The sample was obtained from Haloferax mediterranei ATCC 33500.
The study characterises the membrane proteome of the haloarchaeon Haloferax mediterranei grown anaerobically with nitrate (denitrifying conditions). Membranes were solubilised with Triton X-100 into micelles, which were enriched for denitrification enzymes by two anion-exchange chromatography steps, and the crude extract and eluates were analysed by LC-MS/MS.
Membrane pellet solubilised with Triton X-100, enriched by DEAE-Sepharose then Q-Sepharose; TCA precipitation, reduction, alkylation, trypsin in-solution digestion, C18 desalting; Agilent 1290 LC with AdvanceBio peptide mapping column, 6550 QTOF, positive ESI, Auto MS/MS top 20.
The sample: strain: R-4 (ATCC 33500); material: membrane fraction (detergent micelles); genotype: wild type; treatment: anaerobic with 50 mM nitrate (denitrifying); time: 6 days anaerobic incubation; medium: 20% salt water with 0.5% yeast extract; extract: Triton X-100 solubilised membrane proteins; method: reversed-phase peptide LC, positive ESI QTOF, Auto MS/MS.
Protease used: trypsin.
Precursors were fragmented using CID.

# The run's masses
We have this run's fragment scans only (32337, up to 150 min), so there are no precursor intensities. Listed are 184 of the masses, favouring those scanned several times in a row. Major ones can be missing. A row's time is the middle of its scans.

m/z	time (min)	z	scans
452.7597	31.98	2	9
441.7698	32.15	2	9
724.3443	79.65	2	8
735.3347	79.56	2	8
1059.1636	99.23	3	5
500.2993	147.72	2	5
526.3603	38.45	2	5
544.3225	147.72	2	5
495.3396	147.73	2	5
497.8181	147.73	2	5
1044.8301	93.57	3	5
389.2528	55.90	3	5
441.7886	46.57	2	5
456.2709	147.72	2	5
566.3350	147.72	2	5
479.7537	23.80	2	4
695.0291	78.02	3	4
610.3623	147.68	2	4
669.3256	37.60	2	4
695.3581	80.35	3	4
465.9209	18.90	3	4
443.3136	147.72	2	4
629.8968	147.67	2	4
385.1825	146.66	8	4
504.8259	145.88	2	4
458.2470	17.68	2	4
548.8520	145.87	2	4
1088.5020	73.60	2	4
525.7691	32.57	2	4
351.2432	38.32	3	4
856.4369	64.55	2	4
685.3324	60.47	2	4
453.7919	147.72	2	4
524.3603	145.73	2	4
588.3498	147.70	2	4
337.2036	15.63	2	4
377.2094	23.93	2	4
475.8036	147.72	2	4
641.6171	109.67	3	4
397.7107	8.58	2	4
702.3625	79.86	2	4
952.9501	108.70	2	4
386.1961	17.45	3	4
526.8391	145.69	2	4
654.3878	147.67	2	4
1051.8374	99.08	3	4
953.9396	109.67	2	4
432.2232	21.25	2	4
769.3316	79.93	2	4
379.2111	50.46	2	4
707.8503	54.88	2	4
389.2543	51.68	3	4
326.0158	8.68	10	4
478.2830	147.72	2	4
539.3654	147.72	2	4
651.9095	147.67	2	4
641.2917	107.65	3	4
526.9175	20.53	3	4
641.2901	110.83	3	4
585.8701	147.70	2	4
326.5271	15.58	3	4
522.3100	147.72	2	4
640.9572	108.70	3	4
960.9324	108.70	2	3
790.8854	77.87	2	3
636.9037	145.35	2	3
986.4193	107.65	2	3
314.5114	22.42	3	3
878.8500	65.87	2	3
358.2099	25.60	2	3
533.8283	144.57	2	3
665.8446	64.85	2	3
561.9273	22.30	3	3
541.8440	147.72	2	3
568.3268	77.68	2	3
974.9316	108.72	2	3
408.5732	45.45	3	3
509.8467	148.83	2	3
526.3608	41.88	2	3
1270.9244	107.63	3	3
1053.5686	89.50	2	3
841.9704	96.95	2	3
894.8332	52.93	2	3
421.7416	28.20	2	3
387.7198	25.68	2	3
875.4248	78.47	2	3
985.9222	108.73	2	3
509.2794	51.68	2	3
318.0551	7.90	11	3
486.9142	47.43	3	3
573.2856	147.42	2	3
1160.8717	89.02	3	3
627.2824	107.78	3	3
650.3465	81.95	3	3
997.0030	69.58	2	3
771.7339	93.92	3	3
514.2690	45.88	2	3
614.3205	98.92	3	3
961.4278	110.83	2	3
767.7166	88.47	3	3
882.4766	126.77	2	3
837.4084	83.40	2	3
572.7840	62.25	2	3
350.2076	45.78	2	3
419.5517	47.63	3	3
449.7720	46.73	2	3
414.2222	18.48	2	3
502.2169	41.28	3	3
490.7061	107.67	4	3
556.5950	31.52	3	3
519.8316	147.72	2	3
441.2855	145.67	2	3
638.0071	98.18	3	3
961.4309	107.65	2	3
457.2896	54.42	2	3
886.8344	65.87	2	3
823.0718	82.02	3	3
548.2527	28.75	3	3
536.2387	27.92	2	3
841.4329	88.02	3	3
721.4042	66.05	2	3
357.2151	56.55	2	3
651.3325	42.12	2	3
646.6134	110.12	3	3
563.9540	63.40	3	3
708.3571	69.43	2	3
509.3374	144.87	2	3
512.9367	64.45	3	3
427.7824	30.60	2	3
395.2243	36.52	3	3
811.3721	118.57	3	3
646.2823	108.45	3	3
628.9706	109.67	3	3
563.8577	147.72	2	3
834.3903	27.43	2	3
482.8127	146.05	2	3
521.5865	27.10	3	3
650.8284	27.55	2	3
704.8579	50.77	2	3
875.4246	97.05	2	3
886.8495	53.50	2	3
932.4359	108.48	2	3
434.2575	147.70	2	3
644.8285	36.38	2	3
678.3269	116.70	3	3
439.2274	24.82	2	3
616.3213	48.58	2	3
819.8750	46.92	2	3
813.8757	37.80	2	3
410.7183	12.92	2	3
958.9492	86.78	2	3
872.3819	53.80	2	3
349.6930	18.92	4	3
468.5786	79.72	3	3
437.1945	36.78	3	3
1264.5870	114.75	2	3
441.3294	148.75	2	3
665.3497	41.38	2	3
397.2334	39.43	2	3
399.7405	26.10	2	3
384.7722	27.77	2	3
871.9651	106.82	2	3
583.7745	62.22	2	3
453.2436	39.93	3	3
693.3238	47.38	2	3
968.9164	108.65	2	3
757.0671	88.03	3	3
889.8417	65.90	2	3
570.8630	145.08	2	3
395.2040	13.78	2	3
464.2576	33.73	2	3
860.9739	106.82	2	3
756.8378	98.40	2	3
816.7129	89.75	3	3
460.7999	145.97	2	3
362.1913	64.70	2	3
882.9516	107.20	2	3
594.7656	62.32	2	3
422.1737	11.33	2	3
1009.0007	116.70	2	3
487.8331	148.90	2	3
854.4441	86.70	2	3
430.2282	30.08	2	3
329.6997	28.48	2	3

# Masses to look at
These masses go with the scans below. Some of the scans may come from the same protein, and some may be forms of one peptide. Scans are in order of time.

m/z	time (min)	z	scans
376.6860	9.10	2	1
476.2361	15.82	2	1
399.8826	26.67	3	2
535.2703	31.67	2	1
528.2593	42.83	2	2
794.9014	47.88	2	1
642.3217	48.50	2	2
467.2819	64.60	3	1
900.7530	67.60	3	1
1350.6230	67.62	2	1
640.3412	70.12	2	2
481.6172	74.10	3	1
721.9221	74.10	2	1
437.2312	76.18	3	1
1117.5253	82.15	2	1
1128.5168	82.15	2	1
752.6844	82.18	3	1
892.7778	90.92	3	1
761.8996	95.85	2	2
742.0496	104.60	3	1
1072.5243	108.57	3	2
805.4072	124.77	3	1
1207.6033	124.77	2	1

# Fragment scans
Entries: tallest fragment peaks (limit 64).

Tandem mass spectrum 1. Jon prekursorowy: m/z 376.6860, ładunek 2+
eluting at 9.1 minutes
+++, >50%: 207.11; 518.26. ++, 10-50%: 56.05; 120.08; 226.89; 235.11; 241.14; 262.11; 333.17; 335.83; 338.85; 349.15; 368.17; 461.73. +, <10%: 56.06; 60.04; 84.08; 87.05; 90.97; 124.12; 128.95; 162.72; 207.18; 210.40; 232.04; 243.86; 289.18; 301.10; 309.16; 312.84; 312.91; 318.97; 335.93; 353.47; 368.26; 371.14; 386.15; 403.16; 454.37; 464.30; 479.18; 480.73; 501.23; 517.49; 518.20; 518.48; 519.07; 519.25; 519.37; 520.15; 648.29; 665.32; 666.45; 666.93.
Ions assigned:
289.18 y3 +AAK
518.26 y5 +ND
665.32 y6 +F
333.17 y6++
235.11 b2 +SF
349.15 b3 +N
501.23 y5-NH3
648.29 y6-NH3
518.20 b5-NH3
207.11 a2
368.17 precursor-NH3++
87.05 imm. N
120.08 imm. F
Possible peptides: {"SFNDAAK": "weak"}
From: ABC transporter (HFX_1477, I3R4M5), if the peptide is right

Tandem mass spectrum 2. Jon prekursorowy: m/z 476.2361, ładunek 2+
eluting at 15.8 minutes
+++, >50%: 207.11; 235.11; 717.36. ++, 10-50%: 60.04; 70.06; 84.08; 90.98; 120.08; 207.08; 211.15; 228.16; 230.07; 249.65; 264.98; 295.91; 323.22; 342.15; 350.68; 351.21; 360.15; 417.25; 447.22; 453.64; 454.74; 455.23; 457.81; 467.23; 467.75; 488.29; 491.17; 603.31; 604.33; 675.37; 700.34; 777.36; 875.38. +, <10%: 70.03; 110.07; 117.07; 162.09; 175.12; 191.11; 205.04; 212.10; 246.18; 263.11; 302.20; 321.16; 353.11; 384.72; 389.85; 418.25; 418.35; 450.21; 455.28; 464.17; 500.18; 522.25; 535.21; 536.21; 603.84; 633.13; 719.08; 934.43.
Ions assigned:
175.12 y1 +R
417.25 y3 +AK[Carbamyl]
488.29 y4 +A
603.31 y5 +D
717.36 y6 +N
235.11 b2 +SF
464.17 b4 +ND
535.21 b5 +A
777.36 b7 +AK[Carbamyl]
700.34 y6-NH3
350.68 y6-NH3++
60.04 a1
207.11 a2
467.23 precursor-H2O++
120.08 imm. F
Possible peptides: {"SFNDAAK[Carbamyl]R": "strong"}
From: ABC transporter (HFX_1477, I3R4M5)

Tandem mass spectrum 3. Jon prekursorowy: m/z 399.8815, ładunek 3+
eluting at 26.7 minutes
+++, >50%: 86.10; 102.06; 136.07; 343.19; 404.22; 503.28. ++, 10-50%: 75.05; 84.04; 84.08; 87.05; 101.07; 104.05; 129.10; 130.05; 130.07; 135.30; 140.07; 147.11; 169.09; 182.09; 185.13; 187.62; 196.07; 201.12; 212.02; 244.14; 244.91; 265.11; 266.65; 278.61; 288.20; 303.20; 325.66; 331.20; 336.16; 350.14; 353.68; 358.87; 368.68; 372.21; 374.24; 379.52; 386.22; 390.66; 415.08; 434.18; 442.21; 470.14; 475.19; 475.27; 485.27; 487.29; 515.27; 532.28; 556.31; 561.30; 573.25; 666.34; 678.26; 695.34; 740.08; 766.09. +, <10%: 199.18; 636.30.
Ions assigned:
147.11 y1 +K
303.20 y3 +GV
374.24 y4 +A
187.62 y4++
503.28 y5 +E
666.34 y6 +Y
404.22 b3 +KFQ
475.27 b4 +A
532.28 b5 +G
266.65 b5++
695.34 b6 +Y
129.10 y1-H2O
485.27 y5-H2O
386.22 b3-H2O
84.04 imm. E-H2O
84.08 imm. K-NH3
101.07 imm. Q
102.06 imm. E
136.07 imm. Y
Possible peptides: {"KFQAGYEAGVK": "very strong"}
From: ABC transporter (HFX_1477, I3R4M5)

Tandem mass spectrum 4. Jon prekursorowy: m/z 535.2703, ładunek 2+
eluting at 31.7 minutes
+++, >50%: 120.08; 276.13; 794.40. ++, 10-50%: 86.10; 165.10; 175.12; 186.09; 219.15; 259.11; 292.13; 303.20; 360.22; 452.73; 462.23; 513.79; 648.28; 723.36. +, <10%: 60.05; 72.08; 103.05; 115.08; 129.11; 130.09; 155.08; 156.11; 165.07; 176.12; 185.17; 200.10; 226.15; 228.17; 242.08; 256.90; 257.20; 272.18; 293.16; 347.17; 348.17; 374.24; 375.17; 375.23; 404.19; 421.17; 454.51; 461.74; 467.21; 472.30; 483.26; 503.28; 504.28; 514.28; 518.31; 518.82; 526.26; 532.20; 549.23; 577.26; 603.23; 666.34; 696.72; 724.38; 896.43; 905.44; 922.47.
Against scan 3, this peptide measures about 128.10 Da lighter. The peaks in common include scan 3's y3, y4, y5 and y6. Shifted by that mass: scan 3's b3 to 276.13 (b2 here), b4 to 347.17 (b3 here), b5 to 404.19 (b4 here).
Ions assigned:
303.20 y3 +GVK
374.24 y4 +A
503.28 y5 +E
666.34 y6 +Y
723.36 y7 +G
794.40 y8 +A
922.47 y9 +Q
461.74 y9++
276.13 b2 +FQ
347.17 b3 +A
404.19 b4 +G
130.09 y1-NH3
228.17 y2-H2O
905.44 y9-NH3
452.73 y9-H2O++
259.11 b2-NH3
526.26 precursor-H2O++
292.13 int AGY
421.17 int AGYE
72.08 imm. V
120.08 imm. F
Possible peptides: {"FQAGYEAGVK": "very strong"}
From: ABC transporter (HFX_1477, I3R4M5)

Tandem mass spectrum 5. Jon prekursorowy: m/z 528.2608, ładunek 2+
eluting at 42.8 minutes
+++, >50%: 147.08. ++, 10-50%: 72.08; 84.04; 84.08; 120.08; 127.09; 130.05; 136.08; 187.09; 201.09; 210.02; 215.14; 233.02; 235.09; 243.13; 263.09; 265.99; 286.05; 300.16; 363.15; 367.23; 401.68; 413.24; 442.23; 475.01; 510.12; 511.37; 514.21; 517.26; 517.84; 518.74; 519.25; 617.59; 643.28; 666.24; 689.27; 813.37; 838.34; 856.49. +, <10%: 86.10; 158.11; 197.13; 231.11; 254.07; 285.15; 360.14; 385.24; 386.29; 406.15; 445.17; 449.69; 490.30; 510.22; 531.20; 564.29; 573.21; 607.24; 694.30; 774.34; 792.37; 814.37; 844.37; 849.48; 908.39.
Ions assigned:
643.28 y5
813.37 y7 +AV
243.13 b2 +EI
413.24 b4 +AV
215.14 a2
385.24 a4
519.25 precursor-H2O++
72.08 imm. V
84.04 imm. E-H2O
86.10 imm. L/I
136.08 imm. Y
Possible peptides: {"EIAVSMYDK": "moderate"}
From: ABC transporter (HFX_1477, I3R4M5), if the peptide is right

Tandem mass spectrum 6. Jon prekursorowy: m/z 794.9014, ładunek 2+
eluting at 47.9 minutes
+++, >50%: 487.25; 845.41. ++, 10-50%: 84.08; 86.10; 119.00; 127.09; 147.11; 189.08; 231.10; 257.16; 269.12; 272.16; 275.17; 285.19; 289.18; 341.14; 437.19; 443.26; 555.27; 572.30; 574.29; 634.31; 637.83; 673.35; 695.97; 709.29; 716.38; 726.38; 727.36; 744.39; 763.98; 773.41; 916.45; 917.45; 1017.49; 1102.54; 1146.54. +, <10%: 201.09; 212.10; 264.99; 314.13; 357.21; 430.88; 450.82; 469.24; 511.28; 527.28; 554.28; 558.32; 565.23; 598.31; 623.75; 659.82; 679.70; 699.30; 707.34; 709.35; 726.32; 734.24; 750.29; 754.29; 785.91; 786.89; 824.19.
Ions assigned:
147.11 y1 +K
275.17 y2 +Q
487.25 y4 +PD
634.31 y5 +F
845.41 y7 +PN
916.45 y8 +A
1017.49 y9 +T
1146.54 y10 +E
443.26 b4
572.30 b5 +E
673.35 b6 +T
744.39 b7 +A
1102.54 b10 +PNF
469.24 y4-H2O
554.28 b5-H2O
555.27 b5-NH3
726.38 b7-H2O
727.36 b7-NH3
212.10 int PN
231.10 int ET
341.14 int PDQ
84.08 imm. K-NH3
86.10 imm. L/I
Possible peptides: {"[Carbamyl]-SALKETAPNFPDQK": "moderate", "SALK[Carbamyl]ETAPNFPDQK": "very weak"}
Same sequence; the site is what is uncertain.
From: ABC transporter (HFX_1477, I3R4M5)

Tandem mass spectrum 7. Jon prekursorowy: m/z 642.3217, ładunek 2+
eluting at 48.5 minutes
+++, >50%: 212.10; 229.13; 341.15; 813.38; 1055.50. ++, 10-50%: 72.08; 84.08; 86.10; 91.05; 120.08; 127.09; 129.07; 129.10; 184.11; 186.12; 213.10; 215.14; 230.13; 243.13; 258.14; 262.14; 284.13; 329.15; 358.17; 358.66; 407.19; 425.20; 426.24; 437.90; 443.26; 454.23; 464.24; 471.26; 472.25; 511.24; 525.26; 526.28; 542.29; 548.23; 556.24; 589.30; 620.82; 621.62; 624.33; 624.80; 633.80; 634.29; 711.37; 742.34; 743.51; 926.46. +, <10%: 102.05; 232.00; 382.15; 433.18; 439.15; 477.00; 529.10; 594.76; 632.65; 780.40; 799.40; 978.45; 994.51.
Ions assigned:
262.14 y2 +DK
425.20 y3 +Y
556.24 y4 +M
742.34 y6 +VS
813.38 y7 +A
407.19 y7++
926.46 y8 +I
1055.50 y9 +E
229.13 b2 +GK[Carbamyl]
358.17 b3 +E
471.26 b4 +I
542.29 b5 +A
129.10 y1-H2O
212.10 b2-NH3
341.15 b3-NH3
454.23 b4-NH3
525.26 b5-NH3
624.33 b6-NH3
711.37 b7-NH3
633.80 precursor-NH3++
215.14 int EI-CO
243.13 int EI
258.14 int AVS
72.08 imm. V
84.08 imm. K-NH3
86.10 imm. L/I
102.05 imm. E
Possible peptides: {"GK[Carbamyl]EIAVSMYDK": "moderate", "[Carbamyl]-GKEIAVSMYDK": "very weak"}
Same sequence; the site is what is uncertain.
From: ABC transporter (HFX_1477, I3R4M5)

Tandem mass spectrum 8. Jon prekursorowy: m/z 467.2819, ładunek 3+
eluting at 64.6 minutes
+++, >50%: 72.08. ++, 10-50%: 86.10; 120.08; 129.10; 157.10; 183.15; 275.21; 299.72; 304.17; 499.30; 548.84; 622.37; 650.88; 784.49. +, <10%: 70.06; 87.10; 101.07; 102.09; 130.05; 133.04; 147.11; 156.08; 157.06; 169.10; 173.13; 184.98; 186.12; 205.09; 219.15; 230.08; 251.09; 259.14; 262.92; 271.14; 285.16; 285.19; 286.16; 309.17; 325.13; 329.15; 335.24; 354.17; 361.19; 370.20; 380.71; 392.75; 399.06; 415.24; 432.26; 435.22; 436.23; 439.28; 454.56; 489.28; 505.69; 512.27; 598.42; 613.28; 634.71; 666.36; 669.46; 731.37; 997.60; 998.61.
Ions assigned:
147.11 y1 +K
275.21 y2 +K
598.42 y5 +PLI
299.72 y5++
669.46 y6 +A
335.24 y6++
784.49 y7 +D
392.75 y7++
997.60 y10 +GGV
499.30 y10++
548.84 y11++ +V
622.37 y12++ +F
650.88 y13++ +G
157.10 b2 +VG
304.17 b3 +F
731.37 b8
286.16 b3-H2O
129.10 a2
169.10 int AP
329.15 int GGVD
361.19 int GFVG
70.06 imm. P
72.08 imm. V
86.10 imm. L/I
120.08 imm. F
Possible peptides: {"VGFVGGVDAPLIKK": "very strong"}
From: ABC transporter (HFX_1477, I3R4M5)

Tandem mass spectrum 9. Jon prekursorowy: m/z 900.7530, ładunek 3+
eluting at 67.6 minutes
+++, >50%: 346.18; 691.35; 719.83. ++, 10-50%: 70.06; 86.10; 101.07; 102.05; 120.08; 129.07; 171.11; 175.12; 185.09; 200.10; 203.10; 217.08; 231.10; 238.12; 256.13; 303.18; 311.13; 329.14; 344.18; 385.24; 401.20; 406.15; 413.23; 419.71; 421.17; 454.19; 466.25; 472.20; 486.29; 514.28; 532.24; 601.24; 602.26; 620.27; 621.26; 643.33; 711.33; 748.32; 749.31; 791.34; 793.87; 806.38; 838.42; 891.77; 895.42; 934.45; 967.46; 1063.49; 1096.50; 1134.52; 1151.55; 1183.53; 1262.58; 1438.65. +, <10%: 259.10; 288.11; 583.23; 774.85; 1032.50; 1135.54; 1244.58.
Ions assigned:
175.12 y1 +R
303.18 y2 +Q
466.25 y3 +Y
691.35 y5 +PQ
346.18 y5++
838.42 y6 +F
419.71 y6++
967.46 y7 +E
1096.50 y8 +E
1183.53 y9 +S
1438.65 y12 +PSA
719.83 y12++
231.10 b2 +TE
344.18 b3 +L
401.20 b4 +G
514.28 b5 +I
643.33 b6 +E
806.38 b7 +Y
934.45 b8 +Q
1063.49 b9 +E
1134.52 b10 +A
1262.58 b11 +Q
711.33 y12-NH3++
774.85 y13-H2O++
1244.58 b11-H2O
203.10 a2
486.29 a5
171.11 int LG
200.10 int AQ
217.08 int SE
238.12 int PSA-H2O
256.13 int PSA
311.13 int QEA-H2O
329.14 int QEA
421.17 int EYQ
472.20 int PSASE
601.24 int PSASEE
70.06 imm. P
86.10 imm. L/I
101.07 imm. Q
102.05 imm. E
120.08 imm. F
Possible peptides: {"TELGIEYQEAQPSASEEFPQYQR": "very strong"}
From: ABC transporter (HFX_1477, I3R4M5)

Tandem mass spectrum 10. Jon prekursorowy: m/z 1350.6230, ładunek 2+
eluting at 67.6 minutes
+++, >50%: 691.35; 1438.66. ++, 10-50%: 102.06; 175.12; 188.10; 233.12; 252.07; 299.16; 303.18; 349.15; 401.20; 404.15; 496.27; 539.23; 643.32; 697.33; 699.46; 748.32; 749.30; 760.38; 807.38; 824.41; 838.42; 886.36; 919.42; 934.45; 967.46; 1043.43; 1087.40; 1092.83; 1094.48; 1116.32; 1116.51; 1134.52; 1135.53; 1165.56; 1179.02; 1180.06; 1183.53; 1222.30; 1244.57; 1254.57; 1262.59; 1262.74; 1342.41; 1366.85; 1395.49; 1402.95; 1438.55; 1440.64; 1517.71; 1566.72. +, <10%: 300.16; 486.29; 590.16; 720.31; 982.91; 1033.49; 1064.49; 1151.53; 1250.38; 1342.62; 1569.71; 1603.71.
The same neutral mass as scan 9, at another charge and at about the same time. Recurring here: that scan's b11, y1, y2, y5, y6, y7, y9 and y12.
Ions assigned:
175.12 y1 +R
303.18 y2 +Q
691.35 y5 +PQY
838.42 y6 +F
967.46 y7 +E
1183.53 y9 +SE
1254.57 y10 +A
1438.66 y12 +PS
1566.72 y13 +Q
1179.02 y20++
401.20 b4
643.32 b6 +IE
934.45 b8 +YQ
1134.52 b10 +EA
1262.59 b11 +Q
1517.71 b14 +PSA
496.27 b5-H2O
1116.51 b10-H2O
1244.57 b11-H2O
1342.62 b12-NH3
300.16 int ELG
102.06 imm. E
1135.53 b10 13C
Possible peptides: {"TELGIEYQEAQPSASEEFPQYQR": "very strong"}
From: ABC transporter (HFX_1477, I3R4M5)

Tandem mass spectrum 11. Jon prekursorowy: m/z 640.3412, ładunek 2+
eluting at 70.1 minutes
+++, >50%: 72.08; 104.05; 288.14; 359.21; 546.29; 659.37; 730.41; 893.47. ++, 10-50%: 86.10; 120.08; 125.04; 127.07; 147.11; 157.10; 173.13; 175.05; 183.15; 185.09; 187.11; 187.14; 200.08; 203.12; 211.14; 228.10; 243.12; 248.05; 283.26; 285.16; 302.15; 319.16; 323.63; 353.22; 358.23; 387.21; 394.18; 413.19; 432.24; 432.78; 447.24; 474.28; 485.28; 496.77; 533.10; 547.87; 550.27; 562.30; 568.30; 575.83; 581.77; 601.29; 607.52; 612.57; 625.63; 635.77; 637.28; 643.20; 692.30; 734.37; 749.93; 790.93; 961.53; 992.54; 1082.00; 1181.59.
Ions assigned:
147.11 y1 +K
319.16 y3 +GD
432.24 y4 +L
546.29 y6 +GG
659.37 y7 +L
730.41 y8 +A
893.47 y9 +Y
447.24 y9++
992.54 y10 +V
496.77 y10++
562.30 y11++ +M
157.10 b2 +VG
288.14 b3 +M
387.21 b4 +V
550.27 b5 +Y
961.53 b10
359.21 a4
394.18 int MVY
72.08 imm. V
86.10 imm. L/I
104.05 imm. M
Possible peptides: {"VGMVYALGGLGDK": "very strong"}
From: ABC transporter (HFX_1477, I3R4M5)

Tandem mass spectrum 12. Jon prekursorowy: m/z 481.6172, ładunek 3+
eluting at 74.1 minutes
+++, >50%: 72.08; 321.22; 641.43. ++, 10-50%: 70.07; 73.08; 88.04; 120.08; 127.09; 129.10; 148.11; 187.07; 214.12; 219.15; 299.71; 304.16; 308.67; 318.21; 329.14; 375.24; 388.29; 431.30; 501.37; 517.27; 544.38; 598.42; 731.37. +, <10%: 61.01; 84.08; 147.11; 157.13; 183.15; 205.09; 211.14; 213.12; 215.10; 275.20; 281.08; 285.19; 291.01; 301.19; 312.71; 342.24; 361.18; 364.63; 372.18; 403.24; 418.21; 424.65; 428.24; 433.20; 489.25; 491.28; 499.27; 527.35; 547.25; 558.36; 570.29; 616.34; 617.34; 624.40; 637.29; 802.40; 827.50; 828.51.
Relative to scan 8, the neutral mass is about 43.01 Da heavier. The peaks in common include that scan's b3, b8 and y1. Moved by the same mass, divided by the ion's charge: scan 8's y2 to 318.21, y5 to 641.43, y5++ to 321.22, y7 to 827.50.
Ions assigned:
147.11 y1 +K
318.21 y2 +K[Carbamyl]
431.30 y3 +I
544.38 y4 +L
641.43 y5 +P
321.22 y5++
827.50 y7 +DA
304.16 b3 +VGF
403.24 b4 +V
517.27 b6 +GG
616.34 b7 +V
731.37 b8 +D
802.40 b9 +A
301.19 y2-NH3
527.35 y4-NH3
624.40 y5-NH3
312.71 y5-NH3++
499.27 b6-H2O
129.10 a2
375.24 a4
183.15 int PL-CO
187.07 int DA
211.14 int PL
214.12 int VGG
215.10 int VD
329.14 int GGVD
361.18 int GFVG
70.07 imm. P
72.08 imm. V
84.08 imm. K-NH3
88.04 imm. D
120.08 imm. F
Possible peptides: {"VGFVGGVDAPLIK[Carbamyl]K": "strong"}
From: ABC transporter (HFX_1477, I3R4M5)

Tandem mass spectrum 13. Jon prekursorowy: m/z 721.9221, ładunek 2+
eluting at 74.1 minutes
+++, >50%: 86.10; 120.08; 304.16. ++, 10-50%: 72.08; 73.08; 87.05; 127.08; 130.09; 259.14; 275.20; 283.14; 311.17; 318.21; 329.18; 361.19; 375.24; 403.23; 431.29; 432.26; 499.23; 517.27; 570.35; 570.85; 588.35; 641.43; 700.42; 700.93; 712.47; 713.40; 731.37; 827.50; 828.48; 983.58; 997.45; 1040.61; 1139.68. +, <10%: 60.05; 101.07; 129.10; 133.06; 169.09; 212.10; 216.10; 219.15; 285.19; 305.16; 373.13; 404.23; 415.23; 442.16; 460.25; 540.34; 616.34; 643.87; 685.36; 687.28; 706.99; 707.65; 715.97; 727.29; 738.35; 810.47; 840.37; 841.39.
Same neutral mass as scan 12, in a different charge state and at about the same time. Recurring here: scan 12's b4, b6, b7, b8, y2, y3, y5 and y7.
Ions assigned:
318.21 y2 +K[Carbamyl]K
431.29 y3 +I
641.43 y5 +PL
712.47 y6 +A
827.50 y7 +D
983.58 y9 +GV
1040.61 y10 +G
1139.68 y11 +V
570.35 y11++
643.87 y12++ +F
304.16 b3 +VGF
403.23 b4 +V
517.27 b6 +GG
616.34 b7 +V
731.37 b8 +D
130.09 y1-NH3
810.47 y7-NH3
129.10 a2
375.24 a4
588.35 a7
713.40 precursor-NH3++
285.19 int IK[Carbamyl]
361.19 int GFVG
72.08 imm. V
86.10 imm. L/I
120.08 imm. F
570.85 y11++ 13C
Possible peptides: {"VGFVGGVDAPLIK[Carbamyl]K": "strong"}
From: ABC transporter (HFX_1477, I3R4M5)

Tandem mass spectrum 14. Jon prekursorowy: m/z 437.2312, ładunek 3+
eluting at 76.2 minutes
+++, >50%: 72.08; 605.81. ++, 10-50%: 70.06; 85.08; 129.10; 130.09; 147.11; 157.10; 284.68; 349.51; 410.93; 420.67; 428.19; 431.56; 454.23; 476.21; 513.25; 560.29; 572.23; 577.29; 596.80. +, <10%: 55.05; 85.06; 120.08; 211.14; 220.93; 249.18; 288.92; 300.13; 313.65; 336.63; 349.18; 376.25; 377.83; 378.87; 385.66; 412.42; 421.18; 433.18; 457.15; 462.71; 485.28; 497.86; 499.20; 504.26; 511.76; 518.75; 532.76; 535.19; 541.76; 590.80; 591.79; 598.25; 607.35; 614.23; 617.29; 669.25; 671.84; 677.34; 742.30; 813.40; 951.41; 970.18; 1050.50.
Ions assigned: nothing assigned
Possible peptides: unidentified

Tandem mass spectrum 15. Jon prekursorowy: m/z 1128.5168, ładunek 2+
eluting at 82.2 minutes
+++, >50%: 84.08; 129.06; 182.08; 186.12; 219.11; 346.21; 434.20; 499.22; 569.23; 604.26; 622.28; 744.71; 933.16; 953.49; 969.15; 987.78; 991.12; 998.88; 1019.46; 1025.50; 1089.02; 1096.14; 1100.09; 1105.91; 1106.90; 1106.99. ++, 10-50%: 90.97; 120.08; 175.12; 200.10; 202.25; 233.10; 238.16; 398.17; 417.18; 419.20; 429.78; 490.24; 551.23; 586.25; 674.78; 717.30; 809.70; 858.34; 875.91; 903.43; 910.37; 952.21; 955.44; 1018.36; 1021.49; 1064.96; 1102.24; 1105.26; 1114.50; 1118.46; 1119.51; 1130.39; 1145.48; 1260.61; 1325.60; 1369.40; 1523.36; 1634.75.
Ions assigned: nothing assigned
Possible peptides: no reliable match

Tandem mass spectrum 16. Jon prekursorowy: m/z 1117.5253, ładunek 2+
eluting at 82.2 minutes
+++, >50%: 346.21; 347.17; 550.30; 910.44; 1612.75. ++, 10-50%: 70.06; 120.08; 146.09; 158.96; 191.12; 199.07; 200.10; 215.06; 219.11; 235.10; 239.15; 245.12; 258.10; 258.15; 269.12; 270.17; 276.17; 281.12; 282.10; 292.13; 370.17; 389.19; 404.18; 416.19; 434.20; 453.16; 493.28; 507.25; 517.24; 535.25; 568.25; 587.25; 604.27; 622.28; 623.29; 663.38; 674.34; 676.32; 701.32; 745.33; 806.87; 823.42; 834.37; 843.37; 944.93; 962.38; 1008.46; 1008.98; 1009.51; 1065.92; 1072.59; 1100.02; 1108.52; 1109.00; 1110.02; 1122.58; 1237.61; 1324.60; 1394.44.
Ions assigned:
346.21 y3 +AQK
493.28 y4 +F
550.30 y5 +G
663.38 y6 +I
823.42 y7 +C[Carbamidomethyl]
910.44 y8 +S
1009.51 y9 +V
1122.58 y10 +L
1237.61 y11 +D
1612.75 y14 +PDY
806.87 y14++
1008.46 y18++
219.11 b2 +FA
347.17 b3 +Q
434.20 b4 +S
535.25 b5 +T
622.28 b6 +S
834.37 b8 +PD
1324.60 b12
416.19 b4-H2O
517.24 b5-H2O
604.27 b6-H2O
701.32 b7-H2O
191.12 a2
507.25 a5
1108.52 precursor-H2O++
1109.00 precursor-NH3++
200.10 int AQ
70.06 imm. P
120.08 imm. F
Possible peptides: {"FAQSTSPDYDLVSC[Carbamidomethyl]IGFAQK": "very strong"}
From: ABC transporter (HFX_1477, I3R4M5)

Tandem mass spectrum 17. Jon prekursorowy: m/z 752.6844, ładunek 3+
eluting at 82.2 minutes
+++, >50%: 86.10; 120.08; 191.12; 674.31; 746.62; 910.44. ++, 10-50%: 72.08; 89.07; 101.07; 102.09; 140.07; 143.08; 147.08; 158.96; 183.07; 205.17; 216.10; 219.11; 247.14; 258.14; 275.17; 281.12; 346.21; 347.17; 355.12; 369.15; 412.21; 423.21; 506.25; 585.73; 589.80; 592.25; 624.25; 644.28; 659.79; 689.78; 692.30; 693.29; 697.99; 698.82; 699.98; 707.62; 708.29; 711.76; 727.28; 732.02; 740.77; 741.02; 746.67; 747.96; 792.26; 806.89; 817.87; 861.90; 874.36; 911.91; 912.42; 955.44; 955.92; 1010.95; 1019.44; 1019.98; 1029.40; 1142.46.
Ions assigned:
275.17 y2 +QK
346.21 y3 +A
247.14 y4++ +F
412.21 y7++ +C[Carbamidomethyl]IG
910.44 y8 +S
817.87 y14++
911.91 y16++ +TS
955.44 y17++ +S
219.11 b2 +FA
347.17 b3 +Q
258.14 y2-NH3
1010.95 y18-NH3++
191.12 a2
746.67 precursor-H2O+++
72.08 imm. V
86.10 imm. L/I
101.07 imm. Q
120.08 imm. F
912.42 y16++ 13C
Possible peptides: {"FAQSTSPDYDLVSC[Carbamidomethyl]IGFAQK plus a sodium ion in place of a proton (+21.982 Da), site not determined": "weak"}
From: ABC transporter (HFX_1477, I3R4M5), if the peptide is right

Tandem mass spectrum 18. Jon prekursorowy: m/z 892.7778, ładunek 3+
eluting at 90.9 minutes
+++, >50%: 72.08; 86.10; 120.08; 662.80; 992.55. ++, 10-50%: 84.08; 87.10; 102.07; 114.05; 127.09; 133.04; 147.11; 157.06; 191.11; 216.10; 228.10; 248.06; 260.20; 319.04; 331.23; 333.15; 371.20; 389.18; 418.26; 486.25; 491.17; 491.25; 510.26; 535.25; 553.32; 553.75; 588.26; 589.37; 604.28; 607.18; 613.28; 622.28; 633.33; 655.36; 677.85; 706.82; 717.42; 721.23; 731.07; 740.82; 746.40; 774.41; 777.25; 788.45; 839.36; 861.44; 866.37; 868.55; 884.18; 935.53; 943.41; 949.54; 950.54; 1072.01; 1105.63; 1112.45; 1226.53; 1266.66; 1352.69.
Relative to scan 16, this peptide measures about 442.28 Da heavier. The peaks in common include that scan's b5 and b6. Moved by the same mass: scan 16's y4 to 935.53 (y8 here), y5 to 992.55 (y9 here), y6 to 1105.63 (y10 here), y8 to 1352.69 (y12 here).
Ions assigned:
147.11 y1 +K
260.20 y2 +L
331.23 y3 +A
418.26 y4 +S
589.37 y5 +K[Carbamyl]
717.42 y6 +Q
788.45 y7 +A
935.53 y8 +F
992.55 y9 +G
1105.63 y10 +I
553.32 y10++
633.33 y11++ +C[Carbamidomethyl]
1352.69 y12 +S
535.25 b5
622.28 b6 +S
1112.45 b10
774.41 y14-NH3++
604.28 b6-H2O
216.10 int QS
491.17 int PDYD
491.25 int YDLV
72.08 imm. V
84.08 imm. K-NH3
86.10 imm. L/I
120.08 imm. F
Possible peptides: {"FAQSTSPDYDLVSC[Carbamidomethyl]IGFAQK[Carbamyl]SALK": "strong"}
From: ABC transporter (HFX_1477, I3R4M5)

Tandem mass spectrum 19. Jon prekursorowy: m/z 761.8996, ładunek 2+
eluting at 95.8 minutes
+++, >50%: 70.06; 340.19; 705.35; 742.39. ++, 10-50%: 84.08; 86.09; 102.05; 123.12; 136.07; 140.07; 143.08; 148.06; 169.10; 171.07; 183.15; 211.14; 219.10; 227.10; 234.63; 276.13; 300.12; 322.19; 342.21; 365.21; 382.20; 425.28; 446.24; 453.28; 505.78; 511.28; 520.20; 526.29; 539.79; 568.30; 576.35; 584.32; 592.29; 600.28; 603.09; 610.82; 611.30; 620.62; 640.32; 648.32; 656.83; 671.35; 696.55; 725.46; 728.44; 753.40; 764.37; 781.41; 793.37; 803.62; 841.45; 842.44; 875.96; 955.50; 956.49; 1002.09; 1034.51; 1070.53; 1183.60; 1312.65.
Ions assigned:
322.19 y2 +FR
584.32 y4 +YV
671.35 y5 +S
742.39 y6 +A
841.45 y7 +V
955.50 y8 +N
1070.53 y9 +D
1183.60 y10 +L
1312.65 y11 +E
656.83 y11++
705.35 y12++ +P
211.14 b2 +LP
340.19 b3 +E
453.28 b4 +L
568.30 b5 +D
781.41 b7 +NV
648.32 y11-NH3++
764.37 b7-NH3
183.15 a2
425.28 a4
753.40 precursor-NH3++
227.10 int PE
70.06 imm. P
86.09 imm. L/I
136.07 imm. Y
Possible peptides: {"LPELDNVASYVFR": "very strong"}
From: ABC transporter (HFX_1477, I3R4M5)

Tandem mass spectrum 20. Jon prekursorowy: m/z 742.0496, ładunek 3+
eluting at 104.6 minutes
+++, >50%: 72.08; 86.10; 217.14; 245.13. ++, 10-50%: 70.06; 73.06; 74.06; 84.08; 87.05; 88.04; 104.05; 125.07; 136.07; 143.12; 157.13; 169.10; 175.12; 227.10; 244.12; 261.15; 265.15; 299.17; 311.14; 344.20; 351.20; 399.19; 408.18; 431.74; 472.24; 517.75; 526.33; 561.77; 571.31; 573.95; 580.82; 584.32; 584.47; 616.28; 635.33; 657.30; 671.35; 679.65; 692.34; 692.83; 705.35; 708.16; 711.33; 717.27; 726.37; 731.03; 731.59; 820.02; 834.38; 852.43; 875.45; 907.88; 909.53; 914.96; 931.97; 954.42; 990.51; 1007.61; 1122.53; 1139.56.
Compared with scan 19, the neutral mass is about 701.34 Da heavier. Recurring here: that scan's y4, y5 and y12++.
Ions assigned:
175.12 y1 +R
584.32 y4 +YVF
671.35 y5 +S
705.35 y12++
990.51 y17++
245.13 b2 +ML
344.20 b3 +V
635.33 b11++
692.34 b12++ +N
931.97 y16-H2O++
217.14 a2
472.24 int DDKL
70.06 imm. P
72.08 imm. V
84.08 imm. K-NH3
86.10 imm. L/I
88.04 imm. D
104.05 imm. M
136.07 imm. Y
Possible peptides: {"MLVDDKLPELDNVASYVFR": "moderate"}
From: ABC transporter (HFX_1477, I3R4M5), if the peptide is right

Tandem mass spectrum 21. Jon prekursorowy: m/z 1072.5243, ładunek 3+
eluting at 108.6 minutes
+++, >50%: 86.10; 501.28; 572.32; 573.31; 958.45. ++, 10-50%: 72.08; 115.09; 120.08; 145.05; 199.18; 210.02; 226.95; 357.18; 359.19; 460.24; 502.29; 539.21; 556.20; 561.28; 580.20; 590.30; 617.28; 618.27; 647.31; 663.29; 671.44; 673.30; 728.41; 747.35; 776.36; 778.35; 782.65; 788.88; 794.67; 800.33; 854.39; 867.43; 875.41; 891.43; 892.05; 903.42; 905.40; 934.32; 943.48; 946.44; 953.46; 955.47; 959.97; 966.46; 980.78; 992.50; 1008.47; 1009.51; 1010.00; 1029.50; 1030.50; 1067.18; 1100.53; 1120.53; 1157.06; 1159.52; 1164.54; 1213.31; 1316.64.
Ions assigned:
359.19 y3 +PDK
460.24 y4 +T
747.35 y7 +GET
875.41 y9 +GA
946.44 y10 +A
1164.54 y12 +FA
1029.50 y30+++
905.40 b8
673.30 y6-NH3
72.08 imm. V
86.10 imm. L/I
120.08 imm. F
Possible peptides: {"EEQGSFQVGYLAGLLTTQEFAAGAGETTPDK": "strong"}
From: ABC transporter (HFX_1477, I3R4M5)

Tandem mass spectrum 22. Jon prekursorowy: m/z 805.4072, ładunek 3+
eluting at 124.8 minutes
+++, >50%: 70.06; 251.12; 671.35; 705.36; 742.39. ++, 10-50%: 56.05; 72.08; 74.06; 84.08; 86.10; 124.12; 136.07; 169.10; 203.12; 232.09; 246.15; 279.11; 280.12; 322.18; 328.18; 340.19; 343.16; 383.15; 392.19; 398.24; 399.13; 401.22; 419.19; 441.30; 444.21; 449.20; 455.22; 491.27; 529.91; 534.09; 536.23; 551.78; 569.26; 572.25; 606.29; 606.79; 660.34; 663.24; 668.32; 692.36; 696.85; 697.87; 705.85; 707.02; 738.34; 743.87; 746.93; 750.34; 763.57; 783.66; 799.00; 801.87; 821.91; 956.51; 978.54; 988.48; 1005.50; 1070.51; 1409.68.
Ions assigned:
671.35 y5
742.39 y6 +A
1070.51 y9 +DNV
1409.68 y12 +PEL
705.36 y12++
279.11 b2 +FM
392.19 b3 +L
491.27 b4 +V
606.29 b5 +D
1005.50 b8 +DK[Carbamyl]L
551.78 b9++ +P
696.85 y12-NH3++
988.48 b8-NH3
251.12 a2
340.19 int LPE
668.32 int PELDNV
70.06 imm. P
72.08 imm. V
86.10 imm. L/I
136.07 imm. Y
Possible peptides: {"FMLVDDK[Carbamyl]LPELDNVASYVFR": "very weak"}
From: ABC transporter (HFX_1477, I3R4M5), if the peptide is right

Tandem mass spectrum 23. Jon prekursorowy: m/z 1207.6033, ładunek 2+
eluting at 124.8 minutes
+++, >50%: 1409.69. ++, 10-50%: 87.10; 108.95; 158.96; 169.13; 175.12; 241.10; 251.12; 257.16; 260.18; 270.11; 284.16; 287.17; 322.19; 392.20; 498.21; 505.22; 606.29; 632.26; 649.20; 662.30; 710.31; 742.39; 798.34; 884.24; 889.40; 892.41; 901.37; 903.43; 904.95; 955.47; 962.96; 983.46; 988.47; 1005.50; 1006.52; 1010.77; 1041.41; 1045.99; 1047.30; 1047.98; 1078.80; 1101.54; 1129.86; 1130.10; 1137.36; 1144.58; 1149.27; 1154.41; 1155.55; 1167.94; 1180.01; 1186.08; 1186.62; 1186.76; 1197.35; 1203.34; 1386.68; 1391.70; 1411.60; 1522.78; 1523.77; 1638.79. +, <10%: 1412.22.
Ions assigned:
175.12 y1 +R
322.19 y2 +F
742.39 y6
1409.69 y12
1522.78 y13 +L
904.95 y15++ +DK[Carbamyl]
392.20 b3 +FML
606.29 b5 +VD
892.41 b7 +DK[Carbamyl]
1005.50 b8 +L
1391.70 y12-H2O
988.47 b8-NH3
251.12 a2
1523.77 y13 13C
Possible peptides: {"FMLVDDK[Carbamyl]LPELDNVASYVFR": "very weak"}
From: ABC transporter (HFX_1477, I3R4M5), if the peptide is right

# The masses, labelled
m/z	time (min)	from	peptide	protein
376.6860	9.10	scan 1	SFNDAAK (only a guess)	ABC transporter (I3R4M5), if the peptide is right
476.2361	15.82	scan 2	SFNDAAK[Carbamyl]R	ABC transporter (I3R4M5)
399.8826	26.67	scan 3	KFQAGYEAGVK	ABC transporter (I3R4M5)
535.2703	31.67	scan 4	FQAGYEAGVK	ABC transporter (I3R4M5)
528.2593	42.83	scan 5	EIAVSMYDK (uncertain)	ABC transporter (I3R4M5), if the peptide is right
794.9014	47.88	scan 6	[Carbamyl]-SALKETAPNFPDQK (site uncertain)	ABC transporter (I3R4M5)
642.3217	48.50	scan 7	GK[Carbamyl]EIAVSMYDK (site uncertain)	ABC transporter (I3R4M5)
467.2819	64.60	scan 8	VGFVGGVDAPLIKK	ABC transporter (I3R4M5)
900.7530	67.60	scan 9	TELGIEYQEAQPSASEEFPQYQR	ABC transporter (I3R4M5)
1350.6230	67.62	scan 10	TELGIEYQEAQPSASEEFPQYQR	ABC transporter (I3R4M5)
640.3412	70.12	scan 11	VGMVYALGGLGDK	ABC transporter (I3R4M5)
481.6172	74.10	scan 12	VGFVGGVDAPLIK[Carbamyl]K	ABC transporter (I3R4M5)
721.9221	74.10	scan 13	VGFVGGVDAPLIK[Carbamyl]K	ABC transporter (I3R4M5)
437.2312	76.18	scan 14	not assigned	-
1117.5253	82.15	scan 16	FAQSTSPDYDLVSC[Carbamidomethyl]IGFAQK	ABC transporter (I3R4M5)
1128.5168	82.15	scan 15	not assigned	-
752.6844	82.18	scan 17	FAQSTSPDYDLVSC[Carbamidomethyl]IGFAQK, carrying a sodium ion in place of a proton (+21.982 Da) at an undetermined site (only a guess)	ABC transporter (I3R4M5), if the peptide is right
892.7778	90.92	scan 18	FAQSTSPDYDLVSC[Carbamidomethyl]IGFAQK[Carbamyl]SALK	ABC transporter (I3R4M5)
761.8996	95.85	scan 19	LPELDNVASYVFR	ABC transporter (I3R4M5)
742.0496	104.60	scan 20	MLVDDKLPELDNVASYVFR (uncertain)	ABC transporter (I3R4M5), if the peptide is right
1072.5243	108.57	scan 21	EEQGSFQVGYLAGLLTTQEFAAGAGETTPDK	ABC transporter (I3R4M5)
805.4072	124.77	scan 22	FMLVDDK[Carbamyl]LPELDNVASYVFR (only a guess)	ABC transporter (I3R4M5), if the peptide is right
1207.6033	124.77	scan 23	FMLVDDK[Carbamyl]LPELDNVASYVFR (only a guess)	ABC transporter (I3R4M5), if the peptide is right

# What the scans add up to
- Scans 2, 3, 4, 6, 7, 8, 9, 10, 11, 12, 13, 16, 18, 19 and 21: 12 peptides of ABC transporter (HFX_1477, I3R4M5). These scans cover residues 58-78, 85-107, 109-142, 150-193, 196-219 and 241-251 of its 374 residues. Scans 1, 5, 17, 20, 22 and 23 may belong here too.